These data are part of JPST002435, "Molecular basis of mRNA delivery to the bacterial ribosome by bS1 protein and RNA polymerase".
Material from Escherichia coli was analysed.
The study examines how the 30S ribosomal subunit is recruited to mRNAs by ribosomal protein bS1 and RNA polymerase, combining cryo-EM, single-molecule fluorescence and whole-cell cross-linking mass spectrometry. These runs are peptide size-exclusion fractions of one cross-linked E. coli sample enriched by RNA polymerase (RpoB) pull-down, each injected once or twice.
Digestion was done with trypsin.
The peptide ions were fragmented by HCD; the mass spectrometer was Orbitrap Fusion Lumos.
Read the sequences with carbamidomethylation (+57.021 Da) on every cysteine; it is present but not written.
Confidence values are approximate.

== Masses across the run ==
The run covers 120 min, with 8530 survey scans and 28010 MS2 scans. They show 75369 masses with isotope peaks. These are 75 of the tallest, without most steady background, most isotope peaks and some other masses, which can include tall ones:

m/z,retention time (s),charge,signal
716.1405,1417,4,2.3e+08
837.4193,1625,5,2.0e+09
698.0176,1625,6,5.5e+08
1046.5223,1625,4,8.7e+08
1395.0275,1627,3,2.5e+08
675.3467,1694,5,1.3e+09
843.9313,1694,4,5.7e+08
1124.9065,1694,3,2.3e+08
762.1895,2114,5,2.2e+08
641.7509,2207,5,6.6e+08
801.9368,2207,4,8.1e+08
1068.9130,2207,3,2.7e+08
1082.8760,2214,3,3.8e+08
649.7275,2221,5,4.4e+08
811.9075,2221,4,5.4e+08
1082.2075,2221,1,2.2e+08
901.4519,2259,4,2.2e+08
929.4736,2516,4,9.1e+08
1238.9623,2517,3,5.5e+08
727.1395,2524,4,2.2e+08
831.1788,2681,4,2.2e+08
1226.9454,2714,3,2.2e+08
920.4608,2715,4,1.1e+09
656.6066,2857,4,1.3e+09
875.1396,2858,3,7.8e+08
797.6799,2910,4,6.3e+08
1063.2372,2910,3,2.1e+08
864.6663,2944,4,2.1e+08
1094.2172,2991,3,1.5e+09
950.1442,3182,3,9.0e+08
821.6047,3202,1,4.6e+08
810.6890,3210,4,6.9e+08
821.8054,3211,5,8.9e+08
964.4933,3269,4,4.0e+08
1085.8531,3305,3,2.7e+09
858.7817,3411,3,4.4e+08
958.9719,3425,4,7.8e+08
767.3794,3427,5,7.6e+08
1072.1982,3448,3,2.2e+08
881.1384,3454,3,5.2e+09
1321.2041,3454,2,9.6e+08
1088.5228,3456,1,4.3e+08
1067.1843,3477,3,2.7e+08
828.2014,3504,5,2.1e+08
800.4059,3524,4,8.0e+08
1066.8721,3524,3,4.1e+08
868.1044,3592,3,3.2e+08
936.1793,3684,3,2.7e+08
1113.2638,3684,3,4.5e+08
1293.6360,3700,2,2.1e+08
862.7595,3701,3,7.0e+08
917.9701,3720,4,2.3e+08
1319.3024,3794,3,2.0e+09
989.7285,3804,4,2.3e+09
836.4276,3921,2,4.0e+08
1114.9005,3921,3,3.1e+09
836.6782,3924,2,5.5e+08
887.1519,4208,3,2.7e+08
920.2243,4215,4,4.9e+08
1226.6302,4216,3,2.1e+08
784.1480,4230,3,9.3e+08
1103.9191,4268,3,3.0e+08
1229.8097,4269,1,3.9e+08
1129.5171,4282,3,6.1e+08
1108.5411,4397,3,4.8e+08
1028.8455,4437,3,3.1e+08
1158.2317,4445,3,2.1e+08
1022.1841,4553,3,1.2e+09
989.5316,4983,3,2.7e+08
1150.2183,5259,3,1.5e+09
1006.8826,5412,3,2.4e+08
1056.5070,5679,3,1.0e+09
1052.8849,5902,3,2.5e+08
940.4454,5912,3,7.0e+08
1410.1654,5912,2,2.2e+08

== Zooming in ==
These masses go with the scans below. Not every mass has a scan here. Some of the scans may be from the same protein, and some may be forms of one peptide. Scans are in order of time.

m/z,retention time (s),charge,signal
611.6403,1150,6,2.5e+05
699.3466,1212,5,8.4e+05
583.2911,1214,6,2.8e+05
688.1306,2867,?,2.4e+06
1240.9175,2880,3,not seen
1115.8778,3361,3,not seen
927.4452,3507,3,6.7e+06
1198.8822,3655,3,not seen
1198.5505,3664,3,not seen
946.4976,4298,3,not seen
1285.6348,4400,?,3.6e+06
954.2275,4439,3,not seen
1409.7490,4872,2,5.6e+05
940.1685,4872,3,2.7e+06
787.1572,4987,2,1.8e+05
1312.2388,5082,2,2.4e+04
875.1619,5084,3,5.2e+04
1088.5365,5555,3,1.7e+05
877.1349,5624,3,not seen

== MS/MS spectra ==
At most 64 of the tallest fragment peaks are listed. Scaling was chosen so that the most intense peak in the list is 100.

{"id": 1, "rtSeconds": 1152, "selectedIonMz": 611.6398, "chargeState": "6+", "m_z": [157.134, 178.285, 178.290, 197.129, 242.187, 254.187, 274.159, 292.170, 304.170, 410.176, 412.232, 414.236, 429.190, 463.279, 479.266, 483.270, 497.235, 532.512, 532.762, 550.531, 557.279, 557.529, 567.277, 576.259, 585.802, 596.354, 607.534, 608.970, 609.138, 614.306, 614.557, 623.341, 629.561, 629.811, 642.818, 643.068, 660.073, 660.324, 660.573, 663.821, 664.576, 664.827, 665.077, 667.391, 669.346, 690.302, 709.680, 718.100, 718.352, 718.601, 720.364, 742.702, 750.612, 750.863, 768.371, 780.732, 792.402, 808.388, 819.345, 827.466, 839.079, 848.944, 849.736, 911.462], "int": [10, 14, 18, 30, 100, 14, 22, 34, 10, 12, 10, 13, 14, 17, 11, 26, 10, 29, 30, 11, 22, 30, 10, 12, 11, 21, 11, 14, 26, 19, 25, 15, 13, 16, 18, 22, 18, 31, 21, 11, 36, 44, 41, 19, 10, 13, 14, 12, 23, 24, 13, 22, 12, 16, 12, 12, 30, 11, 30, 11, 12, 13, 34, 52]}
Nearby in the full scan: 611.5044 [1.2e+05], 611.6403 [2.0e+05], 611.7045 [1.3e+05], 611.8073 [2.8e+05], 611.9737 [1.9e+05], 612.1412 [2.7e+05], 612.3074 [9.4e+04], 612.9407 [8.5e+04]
Possible sequences:
- RRPGM(ox)YTDTTRPNHLGQEVIDNSVDEALAGHAK | 0.90
Annotated peaks: [(412.232, "y4"), (483.270, "y5"), (497.235, "b8^2+"), (567.277, "b14^3+"), (596.354, "y6"), (663.821, "y13^2+"), (667.391, "y7"), (709.680, "b18^3+"), (720.364, "y14^2+"), (742.702, "b19^3+"), (911.462, "y9")]

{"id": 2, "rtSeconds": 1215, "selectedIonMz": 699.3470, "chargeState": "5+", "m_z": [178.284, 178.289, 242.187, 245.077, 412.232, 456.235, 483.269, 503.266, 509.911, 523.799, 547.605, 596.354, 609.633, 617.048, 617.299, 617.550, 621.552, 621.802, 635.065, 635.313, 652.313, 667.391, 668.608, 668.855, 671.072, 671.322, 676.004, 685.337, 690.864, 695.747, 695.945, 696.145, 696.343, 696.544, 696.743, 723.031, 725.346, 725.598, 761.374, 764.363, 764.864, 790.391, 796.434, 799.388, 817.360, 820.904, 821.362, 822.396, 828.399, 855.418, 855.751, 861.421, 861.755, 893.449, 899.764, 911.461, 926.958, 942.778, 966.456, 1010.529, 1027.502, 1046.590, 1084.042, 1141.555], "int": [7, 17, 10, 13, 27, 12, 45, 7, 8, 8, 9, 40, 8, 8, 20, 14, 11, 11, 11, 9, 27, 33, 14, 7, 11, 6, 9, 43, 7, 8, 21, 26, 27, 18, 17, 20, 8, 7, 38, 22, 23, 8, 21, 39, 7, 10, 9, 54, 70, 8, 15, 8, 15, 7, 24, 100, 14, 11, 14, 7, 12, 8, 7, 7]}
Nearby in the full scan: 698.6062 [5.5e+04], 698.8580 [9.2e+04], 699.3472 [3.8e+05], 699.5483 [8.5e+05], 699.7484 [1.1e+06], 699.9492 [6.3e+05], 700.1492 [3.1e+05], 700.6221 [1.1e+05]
Relative to scan 1, the neutral mass is about 172.10 Da lighter. The peaks in common include scan 1's y4, y5, y6, y7 and y9. Shifted by that mass, divided by the ion's charge: that scan's b14^3+ to 509.911 (b13^3+ here), b18^3+ to 652.313 (b17^3+ here), b19^3+ to 685.337 (b18^3+ here).
Possible sequences:
- RPGMYTDTTRPNHLGQEVIDNSVDEALAGHAK | 0.90
Annotated peaks: [(245.077, "internal-DE"), (412.232, "y4"), (456.235, "y9^2+"), (483.269, "y5"), (509.911, "b13^3+"), (547.605, "b14^3+"), (596.354, "y6"), (652.313, "b17^3+"), (667.391, "y7"), (685.337, "b18^3+"), (695.747, "precursor-18^5+"), (695.945, "precursor-17^5+"), (696.145, "precursor-17^5+ M+1"), (696.343, "precursor-17^5+ M+2"), (696.544, "precursor-17^5+ M+3"), (723.031, "b19^3+"), (761.374, "b20^3+"), (764.363, "b13^2+"), (764.864, "b13^2+ M+1"), (796.434, "y8"), (799.388, "b21^3+"), (820.904, "b14^2+"), (821.362, "b7"), (828.399, "b22^3+"), (861.421, "b23^3+"), (861.755, "b23^3+ M+1"), (893.449, "y9-18"), (899.764, "b24^3+"), (911.461, "y9"), (926.958, "y18^2+"), (942.778, "b25^3+"), (966.456, "b26^3+"), (1010.529, "y10"), (1027.502, "b18^2+"), (1084.042, "b19^2+"), (1141.555, "b20^2+")]

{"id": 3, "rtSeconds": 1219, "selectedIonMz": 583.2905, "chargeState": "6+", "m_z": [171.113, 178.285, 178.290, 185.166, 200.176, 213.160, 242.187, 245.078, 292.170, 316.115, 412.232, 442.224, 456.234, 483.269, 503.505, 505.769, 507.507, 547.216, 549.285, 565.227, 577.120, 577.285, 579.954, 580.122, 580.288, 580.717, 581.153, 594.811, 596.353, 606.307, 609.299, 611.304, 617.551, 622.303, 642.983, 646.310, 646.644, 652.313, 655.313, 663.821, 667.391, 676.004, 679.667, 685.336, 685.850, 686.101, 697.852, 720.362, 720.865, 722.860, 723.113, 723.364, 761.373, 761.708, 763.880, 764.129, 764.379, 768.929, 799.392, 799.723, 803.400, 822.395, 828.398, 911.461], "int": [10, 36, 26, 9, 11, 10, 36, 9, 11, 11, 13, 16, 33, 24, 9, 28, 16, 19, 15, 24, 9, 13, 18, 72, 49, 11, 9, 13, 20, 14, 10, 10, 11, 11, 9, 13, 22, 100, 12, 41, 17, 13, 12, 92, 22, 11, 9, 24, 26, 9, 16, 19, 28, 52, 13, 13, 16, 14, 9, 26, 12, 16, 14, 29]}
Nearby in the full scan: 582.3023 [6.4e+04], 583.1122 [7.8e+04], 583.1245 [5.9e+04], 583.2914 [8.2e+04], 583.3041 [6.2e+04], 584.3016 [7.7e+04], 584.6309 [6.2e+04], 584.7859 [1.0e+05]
Possible sequences:
- RPGMYTDTTRPNHLGQEVIDNSVDEALAGHAK as its M+2 isotope | 0.80
- RPGMYTDTTRPN(deam)HLGQEVIDNSVDEALAGHAK as its M+1 isotope | 0.05
Either deamidation, or the instrument picked a heavier isotope.
Annotated peaks, assuming the first: [(171.113, "internal-LG"), (185.166, "internal-VI-28"), (213.160, "internal-VI"), (245.078, "internal-DE"), (316.115, "internal-DEA"), (412.232, "y4"), (442.224, "b4"), (456.234, "y9^2+"), (483.269, "y5"), (505.769, "y10^2+"), (549.285, "y11^2+"), (579.954, "precursor-18^6+"), (580.122, "precursor-17^6+"), (580.288, "precursor-17^6+ M+1"), (596.353, "y6"), (606.307, "y12^2+"), (609.299, "b16^3+"), (652.313, "b17^3+"), (655.313, "y13-17^2+"), (663.821, "y13^2+"), (667.391, "y7"), (685.336, "b18^3+"), (720.362, "y14^2+"), (720.865, "y14^2+ M+1"), (761.373, "b20^3+"), (761.708, "b20^3+ M+1"), (799.392, "b21^3+"), (799.723, "b21^3+ M+1"), (828.398, "b22^3+"), (911.461, "y9")]

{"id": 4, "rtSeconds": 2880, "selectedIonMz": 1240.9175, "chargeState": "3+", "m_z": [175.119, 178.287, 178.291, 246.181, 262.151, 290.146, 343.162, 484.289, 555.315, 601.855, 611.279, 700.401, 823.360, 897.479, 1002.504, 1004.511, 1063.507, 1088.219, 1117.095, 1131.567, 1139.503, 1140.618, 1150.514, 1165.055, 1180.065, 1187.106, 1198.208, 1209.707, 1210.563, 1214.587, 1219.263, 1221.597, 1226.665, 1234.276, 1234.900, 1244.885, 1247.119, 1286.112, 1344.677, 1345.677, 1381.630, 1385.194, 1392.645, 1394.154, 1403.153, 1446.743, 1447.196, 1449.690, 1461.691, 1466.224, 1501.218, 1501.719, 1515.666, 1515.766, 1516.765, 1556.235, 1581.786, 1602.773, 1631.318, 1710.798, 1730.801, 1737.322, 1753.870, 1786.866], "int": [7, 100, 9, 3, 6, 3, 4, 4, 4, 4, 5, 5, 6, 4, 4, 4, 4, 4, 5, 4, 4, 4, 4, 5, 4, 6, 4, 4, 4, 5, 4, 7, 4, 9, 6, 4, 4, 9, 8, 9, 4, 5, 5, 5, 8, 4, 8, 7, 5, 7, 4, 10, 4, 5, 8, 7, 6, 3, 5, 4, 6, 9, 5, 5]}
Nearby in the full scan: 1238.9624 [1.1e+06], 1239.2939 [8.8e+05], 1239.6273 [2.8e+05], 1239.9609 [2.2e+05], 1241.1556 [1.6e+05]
Possible sequences:
- KGDGFIECGNGQVVTWCIGHLLEQAQPDAYDSR | 0.90
Annotated peaks: [(175.119, "y1"), (262.151, "y2"), (611.279, "y5"), (823.360, "y7"), (1150.514, "y10"), (1165.055, "b21^2+"), (1180.065, "y20^2+"), (1198.208, "y32^3+"), (1221.597, "b22^2+"), (1234.900, "precursor-18^3+"), (1286.112, "b23^2+"), (1392.645, "y12"), (1449.690, "b26^2+"), (1461.691, "b14"), (1710.798, "y30^2+"), (1730.801, "b16-18")]

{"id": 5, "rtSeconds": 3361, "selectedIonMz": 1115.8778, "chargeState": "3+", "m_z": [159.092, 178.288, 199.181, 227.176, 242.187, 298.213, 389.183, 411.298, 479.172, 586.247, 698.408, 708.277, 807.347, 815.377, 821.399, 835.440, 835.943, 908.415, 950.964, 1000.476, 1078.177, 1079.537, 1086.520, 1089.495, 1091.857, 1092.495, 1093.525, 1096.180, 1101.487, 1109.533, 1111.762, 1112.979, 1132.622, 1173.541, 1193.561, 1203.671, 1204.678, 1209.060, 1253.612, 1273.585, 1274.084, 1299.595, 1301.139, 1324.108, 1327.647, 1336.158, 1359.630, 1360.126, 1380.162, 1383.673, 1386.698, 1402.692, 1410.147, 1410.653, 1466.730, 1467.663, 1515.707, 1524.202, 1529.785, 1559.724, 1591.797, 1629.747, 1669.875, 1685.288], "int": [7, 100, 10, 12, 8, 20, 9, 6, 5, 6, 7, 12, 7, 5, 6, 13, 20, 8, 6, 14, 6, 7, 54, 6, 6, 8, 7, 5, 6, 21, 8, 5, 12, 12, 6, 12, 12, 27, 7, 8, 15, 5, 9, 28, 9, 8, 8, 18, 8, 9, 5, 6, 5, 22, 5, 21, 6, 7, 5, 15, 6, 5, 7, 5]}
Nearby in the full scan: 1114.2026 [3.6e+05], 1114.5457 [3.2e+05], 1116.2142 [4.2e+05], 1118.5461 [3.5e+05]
Possible sequences:
- ILAIDTATEACSVALWNDGTVNAHFELCPR as its M+1 isotope | 0.99
Annotated peaks: [(159.092, "W immonium"), (199.181, "a2"), (227.176, "b2"), (298.213, "b3"), (411.298, "b4"), (698.408, "b7"), (815.377, "y14^2+"), (821.399, "y6"), (908.415, "y15^2+"), (1000.476, "y17^2+"), (1093.525, "y19^2+"), (1109.533, "precursor-18^3+"), (1173.541, "y20^2+"), (1209.060, "y21^2+"), (1253.612, "b24-18^2+"), (1273.585, "y22^2+"), (1274.084, "y22^2+ M+1"), (1324.108, "y23^2+"), (1327.647, "b13-18"), (1336.158, "b25^2+"), (1359.630, "y24^2+"), (1360.126, "y24^2+ M+1"), (1410.147, "y25^2+"), (1410.653, "y25^2+ M+1"), (1467.663, "y26^2+"), (1515.707, "y13"), (1524.202, "y27^2+"), (1529.785, "b15"), (1559.724, "y28^2+"), (1629.747, "y14")]

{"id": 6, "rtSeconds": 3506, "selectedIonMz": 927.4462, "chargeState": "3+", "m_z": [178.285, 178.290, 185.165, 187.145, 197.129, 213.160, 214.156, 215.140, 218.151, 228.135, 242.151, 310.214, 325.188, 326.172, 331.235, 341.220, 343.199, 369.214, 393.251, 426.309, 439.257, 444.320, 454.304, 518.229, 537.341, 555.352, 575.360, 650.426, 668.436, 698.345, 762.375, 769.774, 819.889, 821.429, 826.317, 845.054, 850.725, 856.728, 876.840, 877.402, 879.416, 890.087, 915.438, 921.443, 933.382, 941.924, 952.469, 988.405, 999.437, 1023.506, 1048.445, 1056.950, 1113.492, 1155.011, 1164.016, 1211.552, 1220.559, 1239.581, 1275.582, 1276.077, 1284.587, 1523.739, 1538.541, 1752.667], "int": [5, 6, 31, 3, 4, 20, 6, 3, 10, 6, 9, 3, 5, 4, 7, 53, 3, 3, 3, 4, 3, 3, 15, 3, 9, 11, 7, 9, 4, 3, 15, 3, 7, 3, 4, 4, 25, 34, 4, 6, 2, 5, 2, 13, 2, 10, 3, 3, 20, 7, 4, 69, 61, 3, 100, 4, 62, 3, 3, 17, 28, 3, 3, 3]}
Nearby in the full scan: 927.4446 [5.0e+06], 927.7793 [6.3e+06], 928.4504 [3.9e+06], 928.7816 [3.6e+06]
Possible sequences:
- LVQLTIDDEDDQRTDAMMDMLLAK | 0.99
Annotated peaks: [(185.165, "a2"), (187.145, "internal-LT-28"), (197.129, "internal-LT-18"), (213.160, "b2"), (214.156, "internal-QL-28"), (215.140, "internal-LT"), (218.151, "y2"), (228.135, "internal-VQ"), (242.151, "internal-QL"), (325.188, "internal-QLT-18"), (331.235, "y3"), (341.220, "b3"), (343.199, "internal-QLT"), (426.309, "y4-18"), (444.320, "y4"), (454.304, "b4"), (537.341, "b5-18"), (555.352, "b5"), (575.360, "y5"), (650.426, "b6-18"), (668.436, "b6"), (698.345, "y12^2+"), (762.375, "y13^2+"), (819.889, "y14^2+"), (821.429, "y7"), (856.728, "y22^3+"), (877.402, "y15^2+"), (879.416, "b15^2+"), (921.443, "precursor-18^3+"), (941.924, "y16^2+"), (952.469, "y8"), (999.437, "y17^2+"), (1023.506, "y9"), (1048.445, "y18-17^2+"), (1056.950, "y18^2+"), (1113.492, "y19^2+"), (1155.011, "y20-18^2+"), (1164.016, "y20^2+"), (1211.552, "y21-18^2+"), (1220.559, "y21^2+"), (1239.581, "y11"), (1275.582, "y22-18^2+"), (1276.077, "y22-17^2+"), (1284.587, "y22^2+"), (1523.739, "y13")]

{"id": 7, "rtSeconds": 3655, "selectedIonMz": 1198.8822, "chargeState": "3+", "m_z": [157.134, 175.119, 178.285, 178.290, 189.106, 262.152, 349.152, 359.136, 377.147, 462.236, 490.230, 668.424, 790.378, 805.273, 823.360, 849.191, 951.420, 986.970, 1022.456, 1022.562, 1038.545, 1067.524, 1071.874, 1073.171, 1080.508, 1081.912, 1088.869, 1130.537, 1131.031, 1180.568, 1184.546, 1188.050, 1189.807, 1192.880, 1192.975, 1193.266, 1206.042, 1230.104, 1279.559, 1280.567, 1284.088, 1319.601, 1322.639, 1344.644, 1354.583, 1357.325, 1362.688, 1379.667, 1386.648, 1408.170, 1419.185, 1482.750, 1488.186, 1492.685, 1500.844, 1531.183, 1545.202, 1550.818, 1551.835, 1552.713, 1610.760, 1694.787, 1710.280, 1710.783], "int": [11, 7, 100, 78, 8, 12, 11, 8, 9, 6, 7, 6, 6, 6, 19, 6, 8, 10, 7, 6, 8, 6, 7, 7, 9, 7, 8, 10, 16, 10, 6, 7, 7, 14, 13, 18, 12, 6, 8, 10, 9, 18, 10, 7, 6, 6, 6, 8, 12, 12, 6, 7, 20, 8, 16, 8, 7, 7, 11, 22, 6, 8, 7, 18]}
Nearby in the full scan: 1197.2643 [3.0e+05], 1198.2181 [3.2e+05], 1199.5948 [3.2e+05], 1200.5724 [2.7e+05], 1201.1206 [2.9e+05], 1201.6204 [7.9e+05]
Possible sequences:
- GDGFIECGN(deam)GQVVTWCIGHLLEQAQPDAYDSR as its M+1 isotope | 0.65
- GDGFIECGNGQ(deam)VVTWCIGHLLEQAQPDAYDSR as its M+1 isotope | 0.20
- GDGFIECGNGQVVTWCIGHLLEQ(deam)AQPDAYDSR as its M+1 isotope | 0.05
Annotated peaks, assuming the first: [(175.119, "y1"), (262.152, "y2"), (349.152, "a4"), (359.136, "b4-18"), (377.147, "b4"), (462.236, "a5"), (490.230, "b5"), (823.360, "y7"), (951.420, "y8"), (986.970, "y17^2+"), (1022.456, "y9"), (1130.537, "y19^2+"), (1131.031, "y19^2+ M+1"), (1192.880, "precursor-17^3+"), (1279.559, "y11"), (1280.567, "y11 M+1"), (1379.667, "y24^2+"), (1408.170, "y25^2+"), (1488.186, "y26^2+"), (1552.713, "y27^2+"), (1710.280, "b31^2+"), (1710.783, "b31^2+ M+1")]

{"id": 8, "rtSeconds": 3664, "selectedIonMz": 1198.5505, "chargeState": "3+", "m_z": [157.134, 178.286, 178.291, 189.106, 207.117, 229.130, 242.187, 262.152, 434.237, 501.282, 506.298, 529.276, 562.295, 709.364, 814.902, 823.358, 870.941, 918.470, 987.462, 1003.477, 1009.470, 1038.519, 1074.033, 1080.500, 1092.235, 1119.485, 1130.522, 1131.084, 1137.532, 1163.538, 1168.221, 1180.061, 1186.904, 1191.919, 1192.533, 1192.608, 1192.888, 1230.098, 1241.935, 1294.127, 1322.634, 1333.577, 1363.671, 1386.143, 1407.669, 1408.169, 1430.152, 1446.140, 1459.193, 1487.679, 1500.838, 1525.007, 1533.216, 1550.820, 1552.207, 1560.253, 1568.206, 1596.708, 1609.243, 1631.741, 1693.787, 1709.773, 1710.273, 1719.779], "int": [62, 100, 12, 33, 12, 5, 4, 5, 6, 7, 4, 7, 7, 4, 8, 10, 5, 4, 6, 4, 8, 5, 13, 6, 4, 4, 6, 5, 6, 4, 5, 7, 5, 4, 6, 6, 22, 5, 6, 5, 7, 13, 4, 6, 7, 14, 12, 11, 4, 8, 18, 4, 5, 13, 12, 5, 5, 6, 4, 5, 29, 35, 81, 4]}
Possible sequences:
- GDGFIECGNGQVVTWCIGHLLEQ(deam)AQPDAYDSR | 0.30
- GDGFIECGNGQVVTWCIGHLLEQAQ(deam)PDAYDSR | 0.30
Same sequence; the site is what is uncertain.
Annotated peaks, assuming the first: [(262.152, "y2"), (823.358, "y7"), (987.462, "y17^2+"), (1080.500, "y18^2+"), (1192.533, "precursor-18^3+"), (1192.888, "precursor-17^3+"), (1230.098, "y21^2+"), (1294.127, "y22^2+"), (1322.634, "y23^2+"), (1333.577, "b13"), (1386.143, "b25^2+"), (1408.169, "y25^2+"), (1609.243, "b29^2+"), (1710.273, "b31^2+")]

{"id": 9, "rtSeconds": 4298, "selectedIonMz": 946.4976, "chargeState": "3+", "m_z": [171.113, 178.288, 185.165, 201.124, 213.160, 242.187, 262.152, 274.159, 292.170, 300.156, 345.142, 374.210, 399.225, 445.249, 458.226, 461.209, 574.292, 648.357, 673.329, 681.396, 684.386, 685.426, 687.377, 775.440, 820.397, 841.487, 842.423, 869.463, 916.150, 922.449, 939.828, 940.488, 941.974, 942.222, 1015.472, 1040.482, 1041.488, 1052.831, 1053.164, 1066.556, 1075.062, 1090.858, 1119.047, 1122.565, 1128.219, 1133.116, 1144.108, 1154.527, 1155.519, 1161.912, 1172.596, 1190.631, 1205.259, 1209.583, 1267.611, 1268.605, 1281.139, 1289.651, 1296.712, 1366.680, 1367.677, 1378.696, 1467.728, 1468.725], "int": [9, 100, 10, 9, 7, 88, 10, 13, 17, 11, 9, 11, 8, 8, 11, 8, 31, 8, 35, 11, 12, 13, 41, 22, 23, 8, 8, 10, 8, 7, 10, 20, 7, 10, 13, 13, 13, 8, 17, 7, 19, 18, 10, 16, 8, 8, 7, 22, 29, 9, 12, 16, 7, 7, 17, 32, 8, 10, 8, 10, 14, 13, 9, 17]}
Possible sequences:
- IIM(ox)AEIPSLLGNVTVIN(deam)GYFPQGESR as its M+2 isotope | 0.55
- IIM(ox)AEIPSLLGN(deam)VTVINGYFPQGESR as its M+2 isotope | 0.35
Annotated peaks, assuming the first: [(262.152, "y2"), (374.210, "b3"), (445.249, "b4"), (461.209, "internal-IM(ox)AE"), (574.292, "b5"), (673.329, "y6"), (687.377, "b6"), (820.397, "y7"), (939.828, "precursor-18^3+"), (1040.482, "y9"), (1041.488, "y9 M+1"), (1075.062, "y20^2+"), (1155.519, "y10"), (1268.605, "y11"), (1468.725, "y13")]

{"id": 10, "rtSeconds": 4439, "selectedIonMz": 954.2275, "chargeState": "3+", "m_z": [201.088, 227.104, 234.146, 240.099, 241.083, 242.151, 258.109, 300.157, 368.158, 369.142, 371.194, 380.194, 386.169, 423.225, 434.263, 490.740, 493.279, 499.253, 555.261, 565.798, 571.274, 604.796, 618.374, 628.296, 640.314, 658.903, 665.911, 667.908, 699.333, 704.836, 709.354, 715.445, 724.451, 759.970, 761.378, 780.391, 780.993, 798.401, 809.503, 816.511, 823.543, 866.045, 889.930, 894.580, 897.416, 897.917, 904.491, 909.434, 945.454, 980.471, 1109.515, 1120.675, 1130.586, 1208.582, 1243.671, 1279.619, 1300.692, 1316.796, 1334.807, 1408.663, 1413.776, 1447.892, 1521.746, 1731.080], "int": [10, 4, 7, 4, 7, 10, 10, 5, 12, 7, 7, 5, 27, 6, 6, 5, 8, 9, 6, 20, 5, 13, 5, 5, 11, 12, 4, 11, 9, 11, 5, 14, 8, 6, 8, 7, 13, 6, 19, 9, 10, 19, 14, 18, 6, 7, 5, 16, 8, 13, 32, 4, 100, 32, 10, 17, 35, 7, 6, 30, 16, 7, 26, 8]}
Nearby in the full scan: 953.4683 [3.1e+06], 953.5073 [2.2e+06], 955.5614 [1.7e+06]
Possible sequences:
- IRELLVVAPELTIIGLPEGNWITVSK | 0.90
Annotated peaks: [(227.104, "internal-PE"), (234.146, "y2"), (434.263, "y4"), (565.798, "y10^2+"), (658.903, "b12-18^2+"), (667.908, "b12^2+"), (715.445, "b13-18^2+"), (724.451, "b13^2+"), (780.993, "b14^2+"), (809.503, "b15^2+"), (823.543, "b7"), (866.045, "b16^2+"), (894.580, "b8"), (904.491, "y8"), (1120.675, "b10"), (1130.586, "y10"), (1243.671, "y11"), (1300.692, "y12"), (1316.796, "b12-18"), (1334.807, "b12"), (1413.776, "y13"), (1447.892, "b13"), (1731.080, "b16")]

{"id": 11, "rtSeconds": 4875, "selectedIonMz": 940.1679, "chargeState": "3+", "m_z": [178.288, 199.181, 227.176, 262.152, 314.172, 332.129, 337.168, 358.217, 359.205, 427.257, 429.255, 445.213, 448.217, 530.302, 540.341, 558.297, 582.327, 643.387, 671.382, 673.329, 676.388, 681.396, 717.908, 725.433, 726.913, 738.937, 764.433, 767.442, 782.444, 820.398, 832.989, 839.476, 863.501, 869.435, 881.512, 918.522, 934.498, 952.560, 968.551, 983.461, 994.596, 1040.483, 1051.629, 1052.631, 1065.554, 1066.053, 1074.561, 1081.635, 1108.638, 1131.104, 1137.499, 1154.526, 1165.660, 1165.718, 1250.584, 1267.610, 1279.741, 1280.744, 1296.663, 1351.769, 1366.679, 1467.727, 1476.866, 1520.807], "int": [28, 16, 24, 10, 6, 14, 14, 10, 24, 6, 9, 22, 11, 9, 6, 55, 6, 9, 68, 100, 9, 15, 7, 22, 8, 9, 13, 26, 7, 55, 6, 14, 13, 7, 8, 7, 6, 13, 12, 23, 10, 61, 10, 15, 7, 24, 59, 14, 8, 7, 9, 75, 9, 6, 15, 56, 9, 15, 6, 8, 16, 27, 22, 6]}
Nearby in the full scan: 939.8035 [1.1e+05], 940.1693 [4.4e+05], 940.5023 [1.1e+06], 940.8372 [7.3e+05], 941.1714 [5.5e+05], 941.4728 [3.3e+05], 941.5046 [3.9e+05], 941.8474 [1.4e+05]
Possible sequences:
- IIMAEIPSLLGNVTVINGYFPQGESR | 0.99
Annotated peaks: [(199.181, "a2"), (227.176, "b2"), (262.152, "y2"), (314.172, "internal-AEI"), (332.129, "internal-MAE"), (337.168, "y6^2+"), (358.217, "b3"), (429.255, "b4"), (445.213, "internal-IMAE"), (448.217, "y4"), (530.302, "a5"), (558.297, "b5"), (582.327, "internal-PSLLGN"), (643.387, "a6"), (671.382, "b6"), (673.329, "y6"), (820.398, "y7"), (869.435, "y16^2+"), (934.498, "precursor-17^3+"), (968.551, "b9"), (983.461, "y8"), (1040.483, "y9"), (1065.554, "y20-18^2+"), (1066.053, "y20-17^2+"), (1074.561, "y20^2+"), (1081.635, "b10"), (1131.104, "y21^2+"), (1137.499, "y10-17"), (1154.526, "y10"), (1250.584, "y11-17"), (1267.610, "y11"), (1296.663, "y24^2+"), (1351.769, "b13"), (1366.679, "y12"), (1467.727, "y13")]

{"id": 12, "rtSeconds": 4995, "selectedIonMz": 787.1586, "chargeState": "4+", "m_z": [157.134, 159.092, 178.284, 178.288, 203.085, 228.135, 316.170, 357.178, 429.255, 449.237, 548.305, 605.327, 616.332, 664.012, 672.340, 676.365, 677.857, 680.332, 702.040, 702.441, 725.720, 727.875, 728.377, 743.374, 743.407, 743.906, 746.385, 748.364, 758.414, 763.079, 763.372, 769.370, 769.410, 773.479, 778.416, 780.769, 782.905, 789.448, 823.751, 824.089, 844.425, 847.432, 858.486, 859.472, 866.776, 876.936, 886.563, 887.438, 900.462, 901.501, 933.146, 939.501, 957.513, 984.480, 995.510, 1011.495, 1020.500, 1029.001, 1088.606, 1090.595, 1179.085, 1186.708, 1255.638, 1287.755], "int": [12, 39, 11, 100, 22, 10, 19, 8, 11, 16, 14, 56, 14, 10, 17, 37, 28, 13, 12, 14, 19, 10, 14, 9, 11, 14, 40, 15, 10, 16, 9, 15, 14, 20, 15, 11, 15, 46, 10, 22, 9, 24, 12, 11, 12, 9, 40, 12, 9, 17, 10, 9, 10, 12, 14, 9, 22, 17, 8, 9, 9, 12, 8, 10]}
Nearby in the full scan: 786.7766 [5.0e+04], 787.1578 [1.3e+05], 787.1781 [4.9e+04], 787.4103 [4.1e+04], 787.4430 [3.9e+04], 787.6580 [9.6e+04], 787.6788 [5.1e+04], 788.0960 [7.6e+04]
Possible sequences:
- LNTEQATAVGAIHSAADTFSAWLLAGVTGSGK as its M+1 isotope | 0.60
Annotated peaks: [(159.092, "W immonium"), (228.135, "b2"), (449.237, "y5"), (548.305, "y6"), (605.327, "y7"), (676.365, "y8"), (789.448, "y9"), (984.480, "b20-18^2+"), (1029.001, "b21^2+"), (1088.606, "y11")]

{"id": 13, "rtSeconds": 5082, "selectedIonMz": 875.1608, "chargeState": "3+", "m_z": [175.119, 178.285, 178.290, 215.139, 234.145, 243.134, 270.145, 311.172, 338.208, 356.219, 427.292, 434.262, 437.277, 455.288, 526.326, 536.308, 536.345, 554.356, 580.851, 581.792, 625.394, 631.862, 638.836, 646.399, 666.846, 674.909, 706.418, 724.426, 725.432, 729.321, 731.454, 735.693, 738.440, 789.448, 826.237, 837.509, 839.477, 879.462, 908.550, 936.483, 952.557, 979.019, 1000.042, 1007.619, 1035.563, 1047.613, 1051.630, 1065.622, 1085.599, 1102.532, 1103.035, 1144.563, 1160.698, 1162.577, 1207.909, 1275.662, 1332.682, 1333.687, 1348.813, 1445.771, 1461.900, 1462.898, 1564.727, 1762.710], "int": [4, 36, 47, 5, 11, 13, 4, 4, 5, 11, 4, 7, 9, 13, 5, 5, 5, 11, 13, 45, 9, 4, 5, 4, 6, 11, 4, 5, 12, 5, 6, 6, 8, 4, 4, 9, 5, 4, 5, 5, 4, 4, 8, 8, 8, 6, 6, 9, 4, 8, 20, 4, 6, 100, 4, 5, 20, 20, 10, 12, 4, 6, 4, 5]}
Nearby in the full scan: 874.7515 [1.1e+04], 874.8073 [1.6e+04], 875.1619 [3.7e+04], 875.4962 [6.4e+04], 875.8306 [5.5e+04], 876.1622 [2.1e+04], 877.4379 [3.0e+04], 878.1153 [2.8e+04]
Possible sequences:
- ELLVVAPELTIIGLPEGNW(diox)ITVSK | 0.85
Annotated peaks: [(215.139, "a2"), (234.145, "y2"), (243.134, "b2"), (338.208, "b3-18"), (356.219, "b3"), (427.292, "a4"), (434.262, "y4"), (437.277, "b4-18"), (455.288, "b4"), (536.345, "b5-18"), (554.356, "b5"), (581.792, "y10^2+"), (625.394, "b6"), (666.846, "y12^2+"), (729.321, "internal-PEGNW(diox)I"), (879.462, "y7"), (936.483, "y8"), (1000.042, "y18^2+"), (1035.563, "y19^2+"), (1047.613, "b10-18"), (1065.622, "b10"), (1144.563, "y10-18"), (1160.698, "b11-18"), (1162.577, "y10"), (1275.662, "y11"), (1332.682, "y12"), (1333.687, "y12 M+1"), (1348.813, "b13"), (1445.771, "y13"), (1461.900, "b14"), (1462.898, "b14 M+1")]

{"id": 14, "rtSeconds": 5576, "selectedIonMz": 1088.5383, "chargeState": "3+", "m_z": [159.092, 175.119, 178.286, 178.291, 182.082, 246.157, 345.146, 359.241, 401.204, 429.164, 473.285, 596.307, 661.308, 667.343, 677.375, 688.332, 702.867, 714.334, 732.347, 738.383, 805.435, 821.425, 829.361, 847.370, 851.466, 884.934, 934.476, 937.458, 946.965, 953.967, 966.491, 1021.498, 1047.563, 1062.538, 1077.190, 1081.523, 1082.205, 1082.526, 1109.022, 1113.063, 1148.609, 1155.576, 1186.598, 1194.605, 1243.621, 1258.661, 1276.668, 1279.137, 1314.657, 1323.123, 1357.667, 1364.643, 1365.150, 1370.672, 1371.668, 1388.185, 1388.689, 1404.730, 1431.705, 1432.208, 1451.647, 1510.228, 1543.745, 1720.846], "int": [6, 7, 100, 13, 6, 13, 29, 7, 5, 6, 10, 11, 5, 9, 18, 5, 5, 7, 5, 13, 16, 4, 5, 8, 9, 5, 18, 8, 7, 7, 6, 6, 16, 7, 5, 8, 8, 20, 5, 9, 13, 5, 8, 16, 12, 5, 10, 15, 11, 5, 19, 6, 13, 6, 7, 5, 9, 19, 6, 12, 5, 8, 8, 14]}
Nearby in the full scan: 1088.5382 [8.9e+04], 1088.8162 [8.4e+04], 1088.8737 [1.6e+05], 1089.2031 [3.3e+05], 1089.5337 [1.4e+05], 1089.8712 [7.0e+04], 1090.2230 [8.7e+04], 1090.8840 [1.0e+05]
Possible sequences:
- NPALEAAALDDIYWGCVQQTLEQGFNIAR | 0.99
Annotated peaks: [(159.092, "W immonium"), (175.119, "y1"), (246.157, "y2"), (359.241, "y3"), (473.285, "y4"), (596.307, "b6"), (667.343, "b7"), (677.375, "y6"), (702.867, "y12^2+"), (738.383, "b8"), (805.435, "y7"), (851.466, "b9"), (934.476, "y8"), (953.967, "y16^2+"), (966.491, "b10"), (1047.563, "y9"), (1081.523, "b11"), (1082.526, "precursor-18^3+"), (1148.609, "y10"), (1194.605, "b12"), (1258.661, "y11-18"), (1276.668, "y11"), (1357.667, "b13"), (1404.730, "y12"), (1543.745, "b14"), (1720.846, "y15")]

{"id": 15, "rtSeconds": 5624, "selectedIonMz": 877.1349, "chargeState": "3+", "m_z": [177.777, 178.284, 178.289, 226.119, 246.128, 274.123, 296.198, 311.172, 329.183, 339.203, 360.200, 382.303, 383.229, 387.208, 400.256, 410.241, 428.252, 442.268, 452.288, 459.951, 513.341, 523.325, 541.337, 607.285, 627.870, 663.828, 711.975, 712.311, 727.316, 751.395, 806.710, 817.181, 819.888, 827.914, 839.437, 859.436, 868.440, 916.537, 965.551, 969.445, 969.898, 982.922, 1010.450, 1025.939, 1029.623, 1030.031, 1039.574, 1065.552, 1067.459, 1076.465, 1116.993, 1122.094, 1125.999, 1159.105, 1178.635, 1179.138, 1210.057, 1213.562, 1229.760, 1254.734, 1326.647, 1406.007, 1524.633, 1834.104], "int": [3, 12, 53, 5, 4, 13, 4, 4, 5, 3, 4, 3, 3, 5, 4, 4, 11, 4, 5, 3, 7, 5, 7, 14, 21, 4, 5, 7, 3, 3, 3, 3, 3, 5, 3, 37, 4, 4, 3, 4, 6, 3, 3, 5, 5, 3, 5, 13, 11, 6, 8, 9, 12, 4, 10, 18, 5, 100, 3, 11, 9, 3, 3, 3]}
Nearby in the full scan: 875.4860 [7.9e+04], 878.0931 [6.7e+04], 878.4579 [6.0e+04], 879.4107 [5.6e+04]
Possible sequences:
- ICILADADSDGLHIATLLCALFVK | 0.60
Annotated peaks: [(246.128, "a2"), (274.123, "b2"), (387.208, "b3"), (839.437, "y23^3+"), (1030.031, "y19^2+"), (1065.552, "y20^2+"), (1122.094, "y21^2+"), (1178.635, "y22^2+"), (1179.138, "y22^2+ M+1")]

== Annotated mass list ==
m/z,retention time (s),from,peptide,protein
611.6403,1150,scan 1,RRPGM(ox)YTDTTRPNHLGQEVIDNSVDEALAGHAK,parE
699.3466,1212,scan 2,RPGMYTDTTRPNHLGQEVIDNSVDEALAGHAK,parE
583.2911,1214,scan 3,RPGMYTDTTRPNHLGQEVIDNSVDEALAGHAK as its M+2 isotope (uncertain),parE
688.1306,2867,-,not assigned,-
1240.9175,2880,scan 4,KGDGFIECGNGQVVTWCIGHLLEQAQPDAYDSR,topB
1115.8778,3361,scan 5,ILAIDTATEACSVALWNDGTVNAHFELCPR as its M+1 isotope,tsaB
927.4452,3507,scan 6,LVQLTIDDEDDQRTDAMMDMLLAK,parE
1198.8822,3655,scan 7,GDGFIECGN(deam)GQVVTWCIGHLLEQAQPDAYDSR as its M+1 isotope (uncertain),topB
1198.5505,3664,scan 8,GDGFIECGNGQVVTWCIGHLLEQ(deam)AQPDAYDSR (only a guess),"topB, if the peptide is right"
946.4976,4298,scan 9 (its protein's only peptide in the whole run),IIM(ox)AEIPSLLGNVTVIN(deam)GYFPQGESR as its M+2 isotope (uncertain),xthA (rests on one peptide)
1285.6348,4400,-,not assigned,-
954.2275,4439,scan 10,IRELLVVAPELTIIGLPEGNWITVSK,pepE
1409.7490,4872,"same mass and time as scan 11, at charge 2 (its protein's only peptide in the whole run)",IIMAEIPSLLGNVTVINGYFPQGESR,xthA (rests on one peptide)
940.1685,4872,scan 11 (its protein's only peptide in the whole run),IIMAEIPSLLGNVTVINGYFPQGESR,xthA (rests on one peptide)
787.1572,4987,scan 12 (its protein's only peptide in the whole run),LNTEQATAVGAIHSAADTFSAWLLAGVTGSGK as its M+1 isotope (uncertain),"priA, if the peptide is right (rests on one peptide)"
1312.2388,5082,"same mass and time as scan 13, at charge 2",ELLVVAPELTIIGLPEGNW(diox)ITVSK,pepE
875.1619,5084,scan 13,ELLVVAPELTIIGLPEGNW(diox)ITVSK,pepE
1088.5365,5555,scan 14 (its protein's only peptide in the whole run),NPALEAAALDDIYWGCVQQTLEQGFNIAR,fadA (rests on one peptide)
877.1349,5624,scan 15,ICILADADSDGLHIATLLCALFVK (uncertain),"parE, if the peptide is right"

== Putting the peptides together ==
- Scans 1, 2, 3 and 6: 3 peptides of DNA topoisomerase 4 subunit B (parE, P20083). These scans cover residues 21-53 and 586-609 of its 630 residues. Scan 15 may belong here too.
- Scans 4 and 7: 2 peptides of DNA topoisomerase 3 (topB, P14294). These scans cover residues 25-57 of its 653 residues. Scan 8 may belong here too.
- Scans 10 and 13: 2 peptides of Peptidase E (pepE, P0A7C7). These scans cover residues 175-200 of its 229 residues.